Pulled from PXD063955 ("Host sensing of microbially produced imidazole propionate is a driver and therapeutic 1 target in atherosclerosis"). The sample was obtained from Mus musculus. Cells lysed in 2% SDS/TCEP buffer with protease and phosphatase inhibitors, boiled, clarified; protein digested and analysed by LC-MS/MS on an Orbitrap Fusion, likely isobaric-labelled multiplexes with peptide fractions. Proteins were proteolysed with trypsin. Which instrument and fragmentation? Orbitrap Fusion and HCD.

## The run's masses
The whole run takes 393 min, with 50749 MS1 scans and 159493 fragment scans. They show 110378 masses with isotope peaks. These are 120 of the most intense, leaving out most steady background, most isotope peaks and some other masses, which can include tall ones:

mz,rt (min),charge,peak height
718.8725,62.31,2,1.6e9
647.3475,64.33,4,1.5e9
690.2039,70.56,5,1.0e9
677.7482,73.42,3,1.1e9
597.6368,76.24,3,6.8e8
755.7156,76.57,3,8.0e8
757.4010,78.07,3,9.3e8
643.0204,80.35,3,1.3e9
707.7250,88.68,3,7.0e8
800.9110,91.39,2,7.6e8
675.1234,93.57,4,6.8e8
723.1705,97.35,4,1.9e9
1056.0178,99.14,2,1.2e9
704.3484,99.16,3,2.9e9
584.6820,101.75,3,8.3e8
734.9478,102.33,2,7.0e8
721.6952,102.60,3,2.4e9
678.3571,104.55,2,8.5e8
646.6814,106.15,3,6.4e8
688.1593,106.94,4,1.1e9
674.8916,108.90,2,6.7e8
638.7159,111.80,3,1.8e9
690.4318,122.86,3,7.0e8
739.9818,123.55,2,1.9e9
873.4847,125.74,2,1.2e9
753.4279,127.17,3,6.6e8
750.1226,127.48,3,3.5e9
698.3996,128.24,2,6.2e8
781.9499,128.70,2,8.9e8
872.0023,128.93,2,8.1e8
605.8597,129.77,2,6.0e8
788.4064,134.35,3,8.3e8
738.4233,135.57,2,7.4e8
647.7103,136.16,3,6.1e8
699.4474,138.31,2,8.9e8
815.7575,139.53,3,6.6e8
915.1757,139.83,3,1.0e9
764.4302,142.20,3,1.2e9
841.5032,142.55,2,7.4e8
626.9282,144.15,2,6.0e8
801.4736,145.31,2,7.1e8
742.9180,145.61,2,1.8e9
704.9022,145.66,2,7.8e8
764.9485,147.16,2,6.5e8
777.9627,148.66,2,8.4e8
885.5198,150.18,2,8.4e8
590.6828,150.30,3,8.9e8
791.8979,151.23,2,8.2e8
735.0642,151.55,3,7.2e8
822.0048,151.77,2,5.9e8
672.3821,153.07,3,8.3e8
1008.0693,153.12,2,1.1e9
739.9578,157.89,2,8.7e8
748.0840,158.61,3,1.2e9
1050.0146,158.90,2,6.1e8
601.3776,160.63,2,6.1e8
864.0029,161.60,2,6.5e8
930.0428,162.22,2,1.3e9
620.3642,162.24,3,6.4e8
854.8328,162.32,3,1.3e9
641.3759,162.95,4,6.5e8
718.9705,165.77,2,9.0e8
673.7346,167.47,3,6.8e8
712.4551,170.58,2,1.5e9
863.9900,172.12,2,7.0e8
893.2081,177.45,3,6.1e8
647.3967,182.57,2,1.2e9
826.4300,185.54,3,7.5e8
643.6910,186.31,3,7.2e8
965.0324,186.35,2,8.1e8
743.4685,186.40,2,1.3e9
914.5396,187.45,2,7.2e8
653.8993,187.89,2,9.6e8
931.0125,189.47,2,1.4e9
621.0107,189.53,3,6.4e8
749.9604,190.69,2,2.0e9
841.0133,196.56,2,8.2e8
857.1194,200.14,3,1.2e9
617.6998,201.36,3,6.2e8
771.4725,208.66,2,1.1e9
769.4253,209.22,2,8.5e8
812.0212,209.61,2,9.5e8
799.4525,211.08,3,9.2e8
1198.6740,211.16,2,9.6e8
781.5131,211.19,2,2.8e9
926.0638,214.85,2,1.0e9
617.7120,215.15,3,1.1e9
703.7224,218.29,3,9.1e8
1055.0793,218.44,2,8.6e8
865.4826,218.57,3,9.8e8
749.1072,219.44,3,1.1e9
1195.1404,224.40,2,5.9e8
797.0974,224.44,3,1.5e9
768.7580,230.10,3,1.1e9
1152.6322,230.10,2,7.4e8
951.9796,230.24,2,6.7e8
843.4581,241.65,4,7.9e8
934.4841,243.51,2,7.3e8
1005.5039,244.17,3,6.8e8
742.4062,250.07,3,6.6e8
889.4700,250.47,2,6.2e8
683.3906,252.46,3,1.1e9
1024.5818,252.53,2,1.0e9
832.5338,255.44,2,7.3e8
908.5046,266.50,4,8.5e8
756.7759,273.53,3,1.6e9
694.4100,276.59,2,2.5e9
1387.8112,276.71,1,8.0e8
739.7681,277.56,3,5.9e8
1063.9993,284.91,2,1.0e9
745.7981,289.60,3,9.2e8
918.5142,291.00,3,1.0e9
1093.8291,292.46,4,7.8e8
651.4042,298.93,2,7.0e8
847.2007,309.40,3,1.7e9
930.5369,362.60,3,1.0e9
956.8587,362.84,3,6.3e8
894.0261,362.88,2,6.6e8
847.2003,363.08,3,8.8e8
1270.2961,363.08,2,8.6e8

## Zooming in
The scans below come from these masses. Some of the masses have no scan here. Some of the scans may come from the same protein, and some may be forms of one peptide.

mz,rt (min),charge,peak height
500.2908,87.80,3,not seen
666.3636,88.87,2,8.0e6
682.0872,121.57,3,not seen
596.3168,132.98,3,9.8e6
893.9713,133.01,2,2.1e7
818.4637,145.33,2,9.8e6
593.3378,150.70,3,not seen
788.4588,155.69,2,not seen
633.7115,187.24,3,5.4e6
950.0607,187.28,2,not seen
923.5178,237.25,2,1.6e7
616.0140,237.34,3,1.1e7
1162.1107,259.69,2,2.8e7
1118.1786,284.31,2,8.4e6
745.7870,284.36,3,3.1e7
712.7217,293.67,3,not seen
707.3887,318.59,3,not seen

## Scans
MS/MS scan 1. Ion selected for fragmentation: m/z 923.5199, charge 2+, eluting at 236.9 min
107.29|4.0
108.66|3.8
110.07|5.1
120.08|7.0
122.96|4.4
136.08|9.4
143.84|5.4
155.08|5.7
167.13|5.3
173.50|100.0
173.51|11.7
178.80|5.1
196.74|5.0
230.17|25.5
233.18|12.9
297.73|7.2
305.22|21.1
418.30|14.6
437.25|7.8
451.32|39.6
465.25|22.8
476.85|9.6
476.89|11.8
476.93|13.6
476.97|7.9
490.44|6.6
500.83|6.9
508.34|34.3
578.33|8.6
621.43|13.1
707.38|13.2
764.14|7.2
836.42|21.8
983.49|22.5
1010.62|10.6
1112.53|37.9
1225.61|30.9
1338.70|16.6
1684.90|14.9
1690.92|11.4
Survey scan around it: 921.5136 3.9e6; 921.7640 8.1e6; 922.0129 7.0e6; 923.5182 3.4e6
Proposed sequence: (tmtpro)-C(cam)LEEFELLGK(tmtpro) (0.99)
Protein: Eukaryotic translation initiation factor 3 subunit C (Eif3c, Q8R1B4)
Ion assignments: 120.08: imm(F), 305.22: tag ion, 437.25: a1, 451.32: y1, 465.25: b1, 508.34: y2, 578.33: b2, 621.43: y3, 707.38: b3, 836.42: b4, 983.49: b5, 1010.62: y6, 1112.53: b6, 1225.61: b7, 1338.70: b8

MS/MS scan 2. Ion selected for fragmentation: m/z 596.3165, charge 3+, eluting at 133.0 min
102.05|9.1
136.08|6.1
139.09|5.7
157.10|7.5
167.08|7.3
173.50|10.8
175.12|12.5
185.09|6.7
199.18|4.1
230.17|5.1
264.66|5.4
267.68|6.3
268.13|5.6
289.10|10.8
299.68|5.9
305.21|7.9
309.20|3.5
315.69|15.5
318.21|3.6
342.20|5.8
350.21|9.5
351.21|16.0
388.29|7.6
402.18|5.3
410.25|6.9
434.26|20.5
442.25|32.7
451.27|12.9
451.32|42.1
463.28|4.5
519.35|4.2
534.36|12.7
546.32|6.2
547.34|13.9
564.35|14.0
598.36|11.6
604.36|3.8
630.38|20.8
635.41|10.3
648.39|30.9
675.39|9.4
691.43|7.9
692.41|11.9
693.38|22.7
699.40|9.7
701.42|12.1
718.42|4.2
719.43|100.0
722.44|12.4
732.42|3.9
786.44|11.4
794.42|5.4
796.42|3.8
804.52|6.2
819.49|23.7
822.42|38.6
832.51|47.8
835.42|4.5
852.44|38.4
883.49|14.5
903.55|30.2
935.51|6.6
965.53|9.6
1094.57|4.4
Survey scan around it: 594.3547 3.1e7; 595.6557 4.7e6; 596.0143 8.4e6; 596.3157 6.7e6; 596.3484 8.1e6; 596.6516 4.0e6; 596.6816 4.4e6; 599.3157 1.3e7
Proposed sequence: (tmtpro)-GTTEEIC(cam)QIYLR (0.99)
Protein: Eukaryotic translation initiation factor 3 subunit C (Eif3c, Q8R1B4)
Ion assignments: 102.05: imm(E), 136.08: imm(Y), 175.12: y1, 305.21: tag ion, 402.18: int(IC(cam)Q), 451.27: y3, 463.28: b2, 546.32: b3-18, 564.35: y4, 675.39: y5-17, 692.41: y5, 693.38: b4, 794.42: a5, 822.42: b5, 835.42: y6-17, 852.44: y6, 935.51: b6, 965.53: y7, 1094.57: y8
Another precursor seems to contribute: (tmtpro)-EITALAPSTM(ox)K(tmtpro) (3+), giving 451.32: y1, 547.34: b2, 598.36: y2, 648.39: b3, 699.40: y3, 719.43: b4, 786.44: y4, 832.51: b5, 883.49: y5, 903.55: b6

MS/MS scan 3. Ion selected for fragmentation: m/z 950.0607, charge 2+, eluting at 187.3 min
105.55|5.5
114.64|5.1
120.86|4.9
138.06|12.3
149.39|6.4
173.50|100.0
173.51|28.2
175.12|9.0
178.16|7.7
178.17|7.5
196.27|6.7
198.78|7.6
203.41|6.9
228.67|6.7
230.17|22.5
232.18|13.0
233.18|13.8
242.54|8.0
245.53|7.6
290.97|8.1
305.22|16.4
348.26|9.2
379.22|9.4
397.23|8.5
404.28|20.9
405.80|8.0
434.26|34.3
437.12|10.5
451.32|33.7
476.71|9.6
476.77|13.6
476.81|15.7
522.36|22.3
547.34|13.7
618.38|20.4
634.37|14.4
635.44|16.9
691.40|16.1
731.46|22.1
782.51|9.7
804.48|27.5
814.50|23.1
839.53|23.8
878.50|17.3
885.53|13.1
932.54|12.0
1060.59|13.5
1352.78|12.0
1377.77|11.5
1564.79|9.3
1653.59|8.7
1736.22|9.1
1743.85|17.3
Proposed sequence: (tmtpro)-ELSGIQQGFLAK(tmtpro) (0.99)
Protein: BAG family molecular chaperone regulator 1 (Bag1, Q60739)
Ion assignments: 305.22: tag ion, 434.26: b1, 451.32: y1, 522.36: y2, 547.34: b2, 634.37: b3, 635.44: y3, 691.40: b4, 782.51: y4, 804.48: b5, 839.53: y5, 932.54: b6, 1060.59: b7, 1352.78: y10, 1377.77: b10

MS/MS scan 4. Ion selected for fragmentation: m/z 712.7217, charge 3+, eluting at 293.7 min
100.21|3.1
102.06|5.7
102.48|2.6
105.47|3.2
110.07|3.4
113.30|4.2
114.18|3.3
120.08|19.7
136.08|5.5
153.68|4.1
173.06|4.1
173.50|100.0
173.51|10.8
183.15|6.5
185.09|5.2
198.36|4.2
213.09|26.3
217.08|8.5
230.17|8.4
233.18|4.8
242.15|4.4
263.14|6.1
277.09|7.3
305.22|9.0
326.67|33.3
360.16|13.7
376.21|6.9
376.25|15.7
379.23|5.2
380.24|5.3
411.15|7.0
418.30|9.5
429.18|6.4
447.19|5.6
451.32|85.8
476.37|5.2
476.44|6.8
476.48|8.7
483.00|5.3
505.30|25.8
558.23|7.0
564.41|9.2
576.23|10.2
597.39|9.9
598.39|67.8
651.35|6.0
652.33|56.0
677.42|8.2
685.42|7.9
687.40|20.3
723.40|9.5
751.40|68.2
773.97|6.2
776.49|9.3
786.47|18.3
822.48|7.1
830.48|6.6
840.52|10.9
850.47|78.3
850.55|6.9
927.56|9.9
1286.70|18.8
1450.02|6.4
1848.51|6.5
Proposed sequence: (tmtpro)-AEM(ox)VVPDFSELFK(tmtpro) (0.99)
Protein: Endoplasmic reticulum transmembrane helix translocase (Atp13a1, Q9EPE9)
Ion assignments: 102.06: imm(E), 120.08: imm(F), 185.09: int(PD-28), 213.09: int(PD), 217.08: int(SE), 277.09: int(EM(ox)), 305.22: tag ion, 360.16: int(PDF), 376.25: b1, 447.19: int(PDFS), 451.32: y1, 505.30: b2, 576.23: int(PDFSE), 598.39: y2, 652.33: b3, 687.40: b4-64, 751.40: b4, 786.47: b5-64, 822.48: a5, 840.52: y4, 850.47: b5, 927.56: y5, 1286.70: y8

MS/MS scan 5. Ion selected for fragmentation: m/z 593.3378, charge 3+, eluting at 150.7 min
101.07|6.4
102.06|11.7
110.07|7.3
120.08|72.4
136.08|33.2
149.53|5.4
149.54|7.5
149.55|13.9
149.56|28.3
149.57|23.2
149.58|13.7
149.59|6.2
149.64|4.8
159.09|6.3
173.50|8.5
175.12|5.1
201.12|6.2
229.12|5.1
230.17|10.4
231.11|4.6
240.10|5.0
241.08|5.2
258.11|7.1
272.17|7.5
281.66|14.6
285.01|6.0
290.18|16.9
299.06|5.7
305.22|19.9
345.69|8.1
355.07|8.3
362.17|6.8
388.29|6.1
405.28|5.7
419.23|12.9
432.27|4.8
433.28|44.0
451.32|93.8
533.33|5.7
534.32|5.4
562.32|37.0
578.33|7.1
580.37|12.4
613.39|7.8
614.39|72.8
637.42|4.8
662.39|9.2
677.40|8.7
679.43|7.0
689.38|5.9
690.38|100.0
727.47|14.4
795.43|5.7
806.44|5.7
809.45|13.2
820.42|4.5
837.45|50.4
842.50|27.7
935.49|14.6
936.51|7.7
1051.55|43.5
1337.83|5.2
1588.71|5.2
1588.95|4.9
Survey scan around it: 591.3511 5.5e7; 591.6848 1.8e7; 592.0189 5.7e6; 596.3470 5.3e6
Proposed sequence: (tmtpro)-QEQFVDLYK(tmtpro) (0.99)
Protein: Endoplasmic reticulum transmembrane helix translocase (Atp13a1, Q9EPE9)
Ion assignments: 101.07: imm(Q), 102.06: imm(E), 120.08: imm(F), 136.08: imm(Y), 201.12: int(DL-28), 229.12: int(DL), 240.10: int(EQ-18), 258.11: int(EQ), 305.22: tag ion, 362.17: int(FVD), 405.28: a1, 433.28: b1, 451.32: y1, 534.32: a2, 562.32: b2, 614.39: y2, 662.39: a3, 690.38: b3, 727.47: y3, 809.45: a4, 820.42: b4-17, 837.45: b4, 842.50: y4, 936.51: b5, 1051.55: b6
Another precursor seems to contribute: (tmtpro)-C(cam)LVEEYVEK(tmtpro) (3+), giving 578.33: b2, 580.37: y2, 677.40: b3, 679.43: y3, 806.44: b4, 935.49: b5

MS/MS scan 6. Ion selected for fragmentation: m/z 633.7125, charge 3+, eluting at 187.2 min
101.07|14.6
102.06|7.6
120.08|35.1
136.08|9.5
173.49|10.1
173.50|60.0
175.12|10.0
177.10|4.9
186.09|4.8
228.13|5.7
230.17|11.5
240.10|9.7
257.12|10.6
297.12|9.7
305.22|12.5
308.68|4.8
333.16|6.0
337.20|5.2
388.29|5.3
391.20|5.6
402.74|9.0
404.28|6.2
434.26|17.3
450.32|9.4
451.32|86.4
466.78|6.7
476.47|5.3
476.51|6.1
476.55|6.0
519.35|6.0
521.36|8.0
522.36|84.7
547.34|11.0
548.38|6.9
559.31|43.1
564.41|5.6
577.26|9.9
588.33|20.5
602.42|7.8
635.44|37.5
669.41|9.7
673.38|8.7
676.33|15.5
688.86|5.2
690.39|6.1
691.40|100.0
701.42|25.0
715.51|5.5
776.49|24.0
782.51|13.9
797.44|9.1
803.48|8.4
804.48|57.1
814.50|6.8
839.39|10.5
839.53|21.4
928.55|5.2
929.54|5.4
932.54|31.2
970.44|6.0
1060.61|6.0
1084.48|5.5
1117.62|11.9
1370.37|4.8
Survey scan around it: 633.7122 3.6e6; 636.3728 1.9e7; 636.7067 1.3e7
Same neutral mass as scan 3, in a different charge state and at about the same time. The peaks in common include that scan's b5, b6, b7, y1, y2, y3, y4 and y5.
Proposed sequence: (tmtpro)-ELSGIQQGFLAK(tmtpro) (0.99)
Protein: BAG family molecular chaperone regulator 1 (Bag1, Q60739)
Ion assignments: 101.07: imm(Q), 102.06: imm(E), 120.08: imm(F), 186.09: int(QG), 257.12: int(QQ), 305.22: tag ion, 333.16: int(QGF), 434.26: b1, 451.32: y1, 519.35: a2, 522.36: y2, 547.34: b2, 635.44: y3, 691.40: b4, 776.49: a5, 782.51: y4, 804.48: b5, 839.53: y5, 932.54: b6, 1060.61: b7, 1117.62: b8

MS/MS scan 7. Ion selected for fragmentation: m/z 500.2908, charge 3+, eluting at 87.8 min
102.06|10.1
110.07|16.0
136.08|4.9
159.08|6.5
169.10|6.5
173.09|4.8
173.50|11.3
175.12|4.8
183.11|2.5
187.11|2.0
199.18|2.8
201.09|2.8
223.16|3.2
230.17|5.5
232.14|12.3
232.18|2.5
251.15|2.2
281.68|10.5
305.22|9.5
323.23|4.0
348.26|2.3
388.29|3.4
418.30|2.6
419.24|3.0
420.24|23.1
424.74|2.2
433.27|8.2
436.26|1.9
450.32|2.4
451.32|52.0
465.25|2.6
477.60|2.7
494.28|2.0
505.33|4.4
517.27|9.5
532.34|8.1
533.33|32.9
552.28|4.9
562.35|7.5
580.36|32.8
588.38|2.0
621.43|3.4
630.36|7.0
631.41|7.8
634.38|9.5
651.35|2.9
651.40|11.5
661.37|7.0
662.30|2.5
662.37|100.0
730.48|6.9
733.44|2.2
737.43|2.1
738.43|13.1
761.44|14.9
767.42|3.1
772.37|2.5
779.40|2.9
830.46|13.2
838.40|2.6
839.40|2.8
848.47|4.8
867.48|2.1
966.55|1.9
Proposed sequence: (tmtpro)-DLEVSAEK(tmtpro) (0.99)
Protein: BAG family molecular chaperone regulator 1 (Bag1, Q60739)
Ion assignments: 102.06: imm(E), 159.08: int(SA), 169.10: int(VS-18), 173.09: int(AE-28), 187.11: int(VS), 201.09: int(AE), 281.68: y2-18^2, 305.22: tag ion, 420.24: b1, 451.32: y1, 505.33: a2, 533.33: b2, 562.35: y2-18, 580.36: y2, 634.38: a3, 651.40: y3, 662.37: b3, 733.44: a4, 738.43: y4, 761.44: b4, 830.46: b5-18, 848.47: b5, 966.55: y6

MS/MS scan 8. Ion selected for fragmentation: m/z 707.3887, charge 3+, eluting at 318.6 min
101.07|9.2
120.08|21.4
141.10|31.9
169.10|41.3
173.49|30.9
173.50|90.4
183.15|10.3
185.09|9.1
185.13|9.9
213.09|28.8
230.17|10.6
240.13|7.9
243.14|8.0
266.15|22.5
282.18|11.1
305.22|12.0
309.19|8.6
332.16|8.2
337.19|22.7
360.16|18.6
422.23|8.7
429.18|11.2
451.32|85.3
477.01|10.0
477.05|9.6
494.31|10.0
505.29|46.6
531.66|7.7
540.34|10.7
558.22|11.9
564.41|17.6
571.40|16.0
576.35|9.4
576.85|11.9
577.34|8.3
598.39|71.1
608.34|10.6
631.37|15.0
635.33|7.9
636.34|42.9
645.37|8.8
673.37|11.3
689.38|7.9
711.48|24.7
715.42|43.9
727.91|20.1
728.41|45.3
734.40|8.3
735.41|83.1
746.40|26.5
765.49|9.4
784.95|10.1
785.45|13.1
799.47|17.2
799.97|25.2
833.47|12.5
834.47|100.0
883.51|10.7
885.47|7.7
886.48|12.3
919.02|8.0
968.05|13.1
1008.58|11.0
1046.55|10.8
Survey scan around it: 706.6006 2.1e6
Relative to scan 4, this peptide measures about 16.00 Da lighter. The peaks in common include that scan's b2, y1 and y2. Moved by the same mass: that scan's b3 to 636.34, b4 to 735.41, b5 to 834.47.
Proposed sequence: (tmtpro)-AEMVVPDFSELFK(tmtpro) (0.99)
Protein: Endoplasmic reticulum transmembrane helix translocase (Atp13a1, Q9EPE9)
Ion assignments: 120.08: imm(F), 305.22: tag ion, 360.16: int(EMV), 451.32: y1, 505.29: b2, 598.39: y2, 608.34: a3, 636.34: b3, 711.48: y3, 735.41: b4, 834.47: b5, 1046.55: b7

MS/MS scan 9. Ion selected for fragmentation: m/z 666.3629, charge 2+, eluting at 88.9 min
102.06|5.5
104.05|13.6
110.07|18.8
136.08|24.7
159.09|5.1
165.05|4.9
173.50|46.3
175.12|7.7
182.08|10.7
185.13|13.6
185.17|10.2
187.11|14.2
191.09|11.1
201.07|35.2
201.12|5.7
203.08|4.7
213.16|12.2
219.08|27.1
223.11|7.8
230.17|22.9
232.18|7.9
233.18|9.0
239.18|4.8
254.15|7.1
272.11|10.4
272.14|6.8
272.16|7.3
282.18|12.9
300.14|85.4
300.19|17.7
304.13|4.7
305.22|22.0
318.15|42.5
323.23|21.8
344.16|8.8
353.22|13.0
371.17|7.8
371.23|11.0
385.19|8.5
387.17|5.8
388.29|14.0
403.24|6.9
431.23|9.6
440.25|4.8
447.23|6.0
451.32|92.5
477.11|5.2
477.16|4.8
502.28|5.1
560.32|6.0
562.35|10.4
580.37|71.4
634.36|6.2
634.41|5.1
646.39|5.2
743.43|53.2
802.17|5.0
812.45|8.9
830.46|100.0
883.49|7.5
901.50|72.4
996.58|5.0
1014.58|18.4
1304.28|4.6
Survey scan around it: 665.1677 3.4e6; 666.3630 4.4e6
Proposed sequence: MSVLASYEK(tmtpro) (0.99)
Protein: Endoplasmic reticulum transmembrane helix translocase (Atp13a1, Q9EPE9)
Ion assignments: 102.06: imm(E), 104.05: imm(M), 136.08: imm(Y), 185.13: int(LA), 185.17: int(VL-28), 187.11: int(SV), 191.09: a2, 201.07: b2-18, 213.16: int(VL), 219.08: b2, 254.15: int(LAS-18), 272.16: int(LAS), 282.18: int(SVL-18), 300.14: b3-18, 300.19: int(SVL), 305.22: tag ion, 318.15: b3, 371.23: int(SVLA), 403.24: a4, 431.23: b4, 451.32: y1, 502.28: b5, 562.35: y2-18, 580.37: y2, 743.43: y3, 812.45: y4-18, 830.46: y4, 883.49: y5-18, 901.50: y5, 1014.58: y6

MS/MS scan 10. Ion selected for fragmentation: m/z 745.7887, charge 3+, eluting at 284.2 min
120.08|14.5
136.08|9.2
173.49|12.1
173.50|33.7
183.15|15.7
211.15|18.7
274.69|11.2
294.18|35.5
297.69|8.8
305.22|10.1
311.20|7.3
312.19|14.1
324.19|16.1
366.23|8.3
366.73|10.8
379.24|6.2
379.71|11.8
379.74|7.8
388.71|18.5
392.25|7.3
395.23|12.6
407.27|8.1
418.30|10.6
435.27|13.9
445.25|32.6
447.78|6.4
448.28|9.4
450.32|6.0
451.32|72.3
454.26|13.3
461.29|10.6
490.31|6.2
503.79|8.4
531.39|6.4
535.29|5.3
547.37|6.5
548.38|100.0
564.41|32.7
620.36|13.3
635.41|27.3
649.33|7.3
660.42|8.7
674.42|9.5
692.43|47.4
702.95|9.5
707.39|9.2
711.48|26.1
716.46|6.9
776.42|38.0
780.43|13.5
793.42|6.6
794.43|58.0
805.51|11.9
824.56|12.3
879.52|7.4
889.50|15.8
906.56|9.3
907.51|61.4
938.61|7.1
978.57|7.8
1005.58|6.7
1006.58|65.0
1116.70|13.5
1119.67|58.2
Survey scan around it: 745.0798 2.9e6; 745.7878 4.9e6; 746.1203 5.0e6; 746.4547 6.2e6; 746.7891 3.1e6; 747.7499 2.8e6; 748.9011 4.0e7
Proposed sequence: (tmtpro)-SIDSSIVLPLTLGSPK(tmtpro) (0.99)
Protein: Endoplasmic reticulum transmembrane helix translocase (Atp13a1, Q9EPE9)
Ion assignments: 183.15: int(LP-28), 211.15: int(LP), 274.69: y2^2, 294.18: int(PLT-18), 305.22: tag ion, 312.19: int(PLT), 392.25: b1, 451.32: y1, 548.38: y2, 620.36: b3, 635.41: y3, 674.42: y4-18, 692.43: y4, 707.39: b4, 776.42: b5-18, 794.43: b5, 805.51: y5, 879.52: a6, 889.50: b6-18, 906.56: y6, 907.51: b6, 1006.58: b7, 1116.70: y8, 1119.67: b8

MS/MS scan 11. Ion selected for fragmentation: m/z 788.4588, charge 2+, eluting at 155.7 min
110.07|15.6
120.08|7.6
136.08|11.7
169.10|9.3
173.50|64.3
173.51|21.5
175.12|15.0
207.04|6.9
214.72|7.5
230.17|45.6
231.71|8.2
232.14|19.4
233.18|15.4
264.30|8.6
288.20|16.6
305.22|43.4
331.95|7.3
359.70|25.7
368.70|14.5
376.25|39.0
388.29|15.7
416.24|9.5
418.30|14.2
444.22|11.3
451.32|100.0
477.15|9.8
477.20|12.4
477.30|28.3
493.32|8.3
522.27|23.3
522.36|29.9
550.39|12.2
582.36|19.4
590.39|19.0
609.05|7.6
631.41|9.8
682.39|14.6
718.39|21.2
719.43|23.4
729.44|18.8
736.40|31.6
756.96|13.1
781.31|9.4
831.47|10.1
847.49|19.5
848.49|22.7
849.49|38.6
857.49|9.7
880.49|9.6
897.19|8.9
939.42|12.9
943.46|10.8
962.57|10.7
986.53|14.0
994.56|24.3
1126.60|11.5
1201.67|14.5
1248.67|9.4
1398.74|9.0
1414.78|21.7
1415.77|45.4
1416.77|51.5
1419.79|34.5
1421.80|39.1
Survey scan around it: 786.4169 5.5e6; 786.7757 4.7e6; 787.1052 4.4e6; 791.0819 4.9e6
Proposed sequence: (tmtpro)-ATIEQFMK(tmtpro) (0.99)
Protein: BAG family molecular chaperone regulator 1 (Bag1, Q60739)
Ion assignments: 120.08: imm(F), 305.22: tag ion, 376.25: b1, 451.32: y1, 477.30: b2, 582.36: y2, 590.39: b3, 719.43: b4, 729.44: y3, 847.49: b5, 857.49: y4, 986.53: y5, 994.56: b6

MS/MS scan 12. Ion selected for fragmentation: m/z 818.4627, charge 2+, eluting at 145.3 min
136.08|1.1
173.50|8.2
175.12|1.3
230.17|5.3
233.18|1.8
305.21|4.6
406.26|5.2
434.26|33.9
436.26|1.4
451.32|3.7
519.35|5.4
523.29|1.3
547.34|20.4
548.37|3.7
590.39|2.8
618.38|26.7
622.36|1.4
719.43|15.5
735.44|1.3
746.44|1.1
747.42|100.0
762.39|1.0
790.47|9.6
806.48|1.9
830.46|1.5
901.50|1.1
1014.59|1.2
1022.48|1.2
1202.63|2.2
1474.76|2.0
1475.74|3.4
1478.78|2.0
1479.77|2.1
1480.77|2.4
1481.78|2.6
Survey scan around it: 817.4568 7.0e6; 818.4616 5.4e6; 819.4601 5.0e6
Relative to scan 9, this peptide measures about 304.20 Da heavier. Recurring here: scan 9's y1, y4, y5 and y6. Moved by the same mass: scan 9's b2 to 523.29, b3 to 622.36, b4 to 735.44, b5 to 806.48.
Proposed sequence: (tmtpro)-MSVLASYEK(tmtpro) (0.90)
Protein: Endoplasmic reticulum transmembrane helix translocase (Atp13a1, Q9EPE9)
Ion assignments: 136.08: imm(Y), 305.21: tag ion, 436.26: b1, 451.32: y1, 523.29: b2, 622.36: b3, 735.44: b4, 806.48: b5, 830.46: y4, 901.50: y5, 1014.59: y6

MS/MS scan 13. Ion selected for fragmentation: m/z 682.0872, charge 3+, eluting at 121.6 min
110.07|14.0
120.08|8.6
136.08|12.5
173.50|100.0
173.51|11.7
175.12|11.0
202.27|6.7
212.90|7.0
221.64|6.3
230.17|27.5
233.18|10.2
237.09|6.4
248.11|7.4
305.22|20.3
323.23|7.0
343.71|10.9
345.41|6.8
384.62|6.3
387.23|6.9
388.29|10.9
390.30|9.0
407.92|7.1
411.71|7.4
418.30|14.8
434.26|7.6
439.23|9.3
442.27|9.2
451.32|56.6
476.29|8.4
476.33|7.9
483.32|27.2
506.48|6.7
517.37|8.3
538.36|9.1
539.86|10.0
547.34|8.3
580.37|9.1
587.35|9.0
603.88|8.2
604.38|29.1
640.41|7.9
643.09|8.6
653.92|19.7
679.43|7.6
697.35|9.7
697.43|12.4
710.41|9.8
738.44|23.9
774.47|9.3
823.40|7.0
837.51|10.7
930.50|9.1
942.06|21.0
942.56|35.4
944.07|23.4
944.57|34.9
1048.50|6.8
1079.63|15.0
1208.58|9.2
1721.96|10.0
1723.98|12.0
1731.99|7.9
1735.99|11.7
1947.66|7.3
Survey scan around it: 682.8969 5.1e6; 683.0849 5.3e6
Relative to scan 7, the neutral mass is about 545.39 Da heavier. Recurring here: that scan's y1, y2 and y4.
Proposed sequence: (tmtpro)-LK(tmtpro)DLEVSAEK(tmtpro) (0.99)
Protein: BAG family molecular chaperone regulator 1 (Bag1, Q60739)
Ion assignments: 305.22: tag ion, 390.30: a1, 418.30: b1, 451.32: y1, 483.32: b3^2, 539.86: b4^2, 580.37: y2, 604.38: b5^2, 653.92: b6^2, 697.43: b7^2, 738.44: y4, 837.51: y5, 1079.63: y7

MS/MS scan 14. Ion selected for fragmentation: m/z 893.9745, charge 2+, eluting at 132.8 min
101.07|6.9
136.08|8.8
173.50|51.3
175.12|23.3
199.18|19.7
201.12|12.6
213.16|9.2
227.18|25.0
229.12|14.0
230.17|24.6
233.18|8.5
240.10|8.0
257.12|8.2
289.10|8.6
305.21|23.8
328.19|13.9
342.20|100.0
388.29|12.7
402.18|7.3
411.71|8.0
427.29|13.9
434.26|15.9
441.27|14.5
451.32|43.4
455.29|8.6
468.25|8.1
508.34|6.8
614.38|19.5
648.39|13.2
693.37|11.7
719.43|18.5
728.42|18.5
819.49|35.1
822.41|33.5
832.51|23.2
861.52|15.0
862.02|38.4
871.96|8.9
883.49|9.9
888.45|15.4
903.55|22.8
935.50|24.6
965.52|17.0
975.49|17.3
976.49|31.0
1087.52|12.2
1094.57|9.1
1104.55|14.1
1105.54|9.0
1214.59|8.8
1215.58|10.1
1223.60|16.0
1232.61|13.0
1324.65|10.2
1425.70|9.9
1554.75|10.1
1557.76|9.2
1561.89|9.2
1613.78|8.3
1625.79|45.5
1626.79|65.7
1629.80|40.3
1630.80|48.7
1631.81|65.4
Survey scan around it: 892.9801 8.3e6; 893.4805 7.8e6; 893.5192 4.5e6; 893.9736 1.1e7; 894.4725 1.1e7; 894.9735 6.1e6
The same neutral mass as scan 2, at another charge and at about the same time. The peaks in common include scan 2's b4, b5, b6, y1, y7 and y8.
Proposed sequence: (tmtpro)-GTTEEIC(cam)QIYLR (0.90)
Protein: Eukaryotic translation initiation factor 3 subunit C (Eif3c, Q8R1B4)
Ion assignments: 101.07: imm(Q), 136.08: imm(Y), 175.12: y1, 305.21: tag ion, 693.37: b4, 822.41: b5, 935.50: b6, 965.52: y7, 1094.57: y8, 1223.60: b8, 1324.65: y10, 1425.70: y11
Another precursor seems to contribute: (tmtpro)-EITALAPSTM(ox)K(tmtpro) (2+), giving 451.32: y1, 648.39: b3, 719.43: b4, 832.51: b5, 883.49: y5, 903.55: b6

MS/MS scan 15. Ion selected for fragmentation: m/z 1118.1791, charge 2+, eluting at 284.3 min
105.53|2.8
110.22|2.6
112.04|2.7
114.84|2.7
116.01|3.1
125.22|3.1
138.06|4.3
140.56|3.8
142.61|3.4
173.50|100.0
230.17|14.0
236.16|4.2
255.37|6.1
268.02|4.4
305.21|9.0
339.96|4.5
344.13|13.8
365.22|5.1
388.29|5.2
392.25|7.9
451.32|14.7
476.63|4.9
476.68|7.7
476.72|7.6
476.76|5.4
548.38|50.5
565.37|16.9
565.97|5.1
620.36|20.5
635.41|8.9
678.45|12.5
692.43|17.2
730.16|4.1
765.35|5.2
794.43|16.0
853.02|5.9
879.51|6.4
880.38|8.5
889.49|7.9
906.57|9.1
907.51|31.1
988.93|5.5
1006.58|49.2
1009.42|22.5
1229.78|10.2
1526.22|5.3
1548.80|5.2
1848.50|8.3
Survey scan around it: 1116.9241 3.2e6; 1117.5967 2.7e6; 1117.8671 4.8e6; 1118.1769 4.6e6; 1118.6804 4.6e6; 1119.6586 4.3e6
Same neutral mass as scan 10, in a different charge state and at about the same time. The peaks in common include scan 10's b5, b6, b7, y1, y2, y3, y4 and y6.
Proposed sequence: (tmtpro)-SIDSSIVLPLTLGSPK(tmtpro) (0.99)
Protein: Endoplasmic reticulum transmembrane helix translocase (Atp13a1, Q9EPE9)
Ion assignments: 305.21: tag ion, 392.25: b1, 451.32: y1, 548.38: y2, 620.36: b3, 635.41: y3, 692.43: y4, 794.43: b5, 879.51: a6, 889.49: b6-18, 906.57: y6, 907.51: b6, 1006.58: b7, 1229.78: y9

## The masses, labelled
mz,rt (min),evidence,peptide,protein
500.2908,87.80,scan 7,(tmtpro)-DLEVSAEK(tmtpro),Bag1
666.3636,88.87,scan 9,MSVLASYEK(tmtpro),Atp13a1
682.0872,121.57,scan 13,(tmtpro)-LK(tmtpro)DLEVSAEK(tmtpro),Bag1
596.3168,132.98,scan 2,(tmtpro)-GTTEEIC(cam)QIYLR,Eif3c
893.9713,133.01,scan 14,(tmtpro)-GTTEEIC(cam)QIYLR,Eif3c
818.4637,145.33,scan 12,(tmtpro)-MSVLASYEK(tmtpro),Atp13a1
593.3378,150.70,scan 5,(tmtpro)-QEQFVDLYK(tmtpro),Atp13a1
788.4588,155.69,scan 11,(tmtpro)-ATIEQFMK(tmtpro),Bag1
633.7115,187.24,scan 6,(tmtpro)-ELSGIQQGFLAK(tmtpro),Bag1
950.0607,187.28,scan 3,(tmtpro)-ELSGIQQGFLAK(tmtpro),Bag1
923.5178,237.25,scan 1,(tmtpro)-C(cam)LEEFELLGK(tmtpro),Eif3c
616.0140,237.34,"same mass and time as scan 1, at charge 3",(tmtpro)-C(cam)LEEFELLGK(tmtpro),Eif3c
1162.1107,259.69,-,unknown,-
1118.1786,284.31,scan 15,(tmtpro)-SIDSSIVLPLTLGSPK(tmtpro),Atp13a1
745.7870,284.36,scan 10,(tmtpro)-SIDSSIVLPLTLGSPK(tmtpro),Atp13a1
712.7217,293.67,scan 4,(tmtpro)-AEM(ox)VVPDFSELFK(tmtpro),Atp13a1
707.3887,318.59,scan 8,(tmtpro)-AEMVVPDFSELFK(tmtpro),Atp13a1

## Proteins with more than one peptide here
- Scans 1, 2 and 14: 2 peptides of Eukaryotic translation initiation factor 3 subunit C (Eif3c, Q8R1B4). These scans cover residues 79-88 and 492-503 of its 911 residues.
- Scans 3, 6, 7, 11 and 13: 4 peptides of BAG family molecular chaperone regulator 1 (Bag1, Q60739). These scans cover residues 243-252, 263-274 and 290-297 of its 355 residues.
- Scans 4, 5, 8, 9, 10, 12 and 15: 4 peptides of Endoplasmic reticulum transmembrane helix translocase (Atp13a1, Q9EPE9). These scans cover residues 224-236, 630-638, 783-798 and 1080-1088 of its 1200 residues.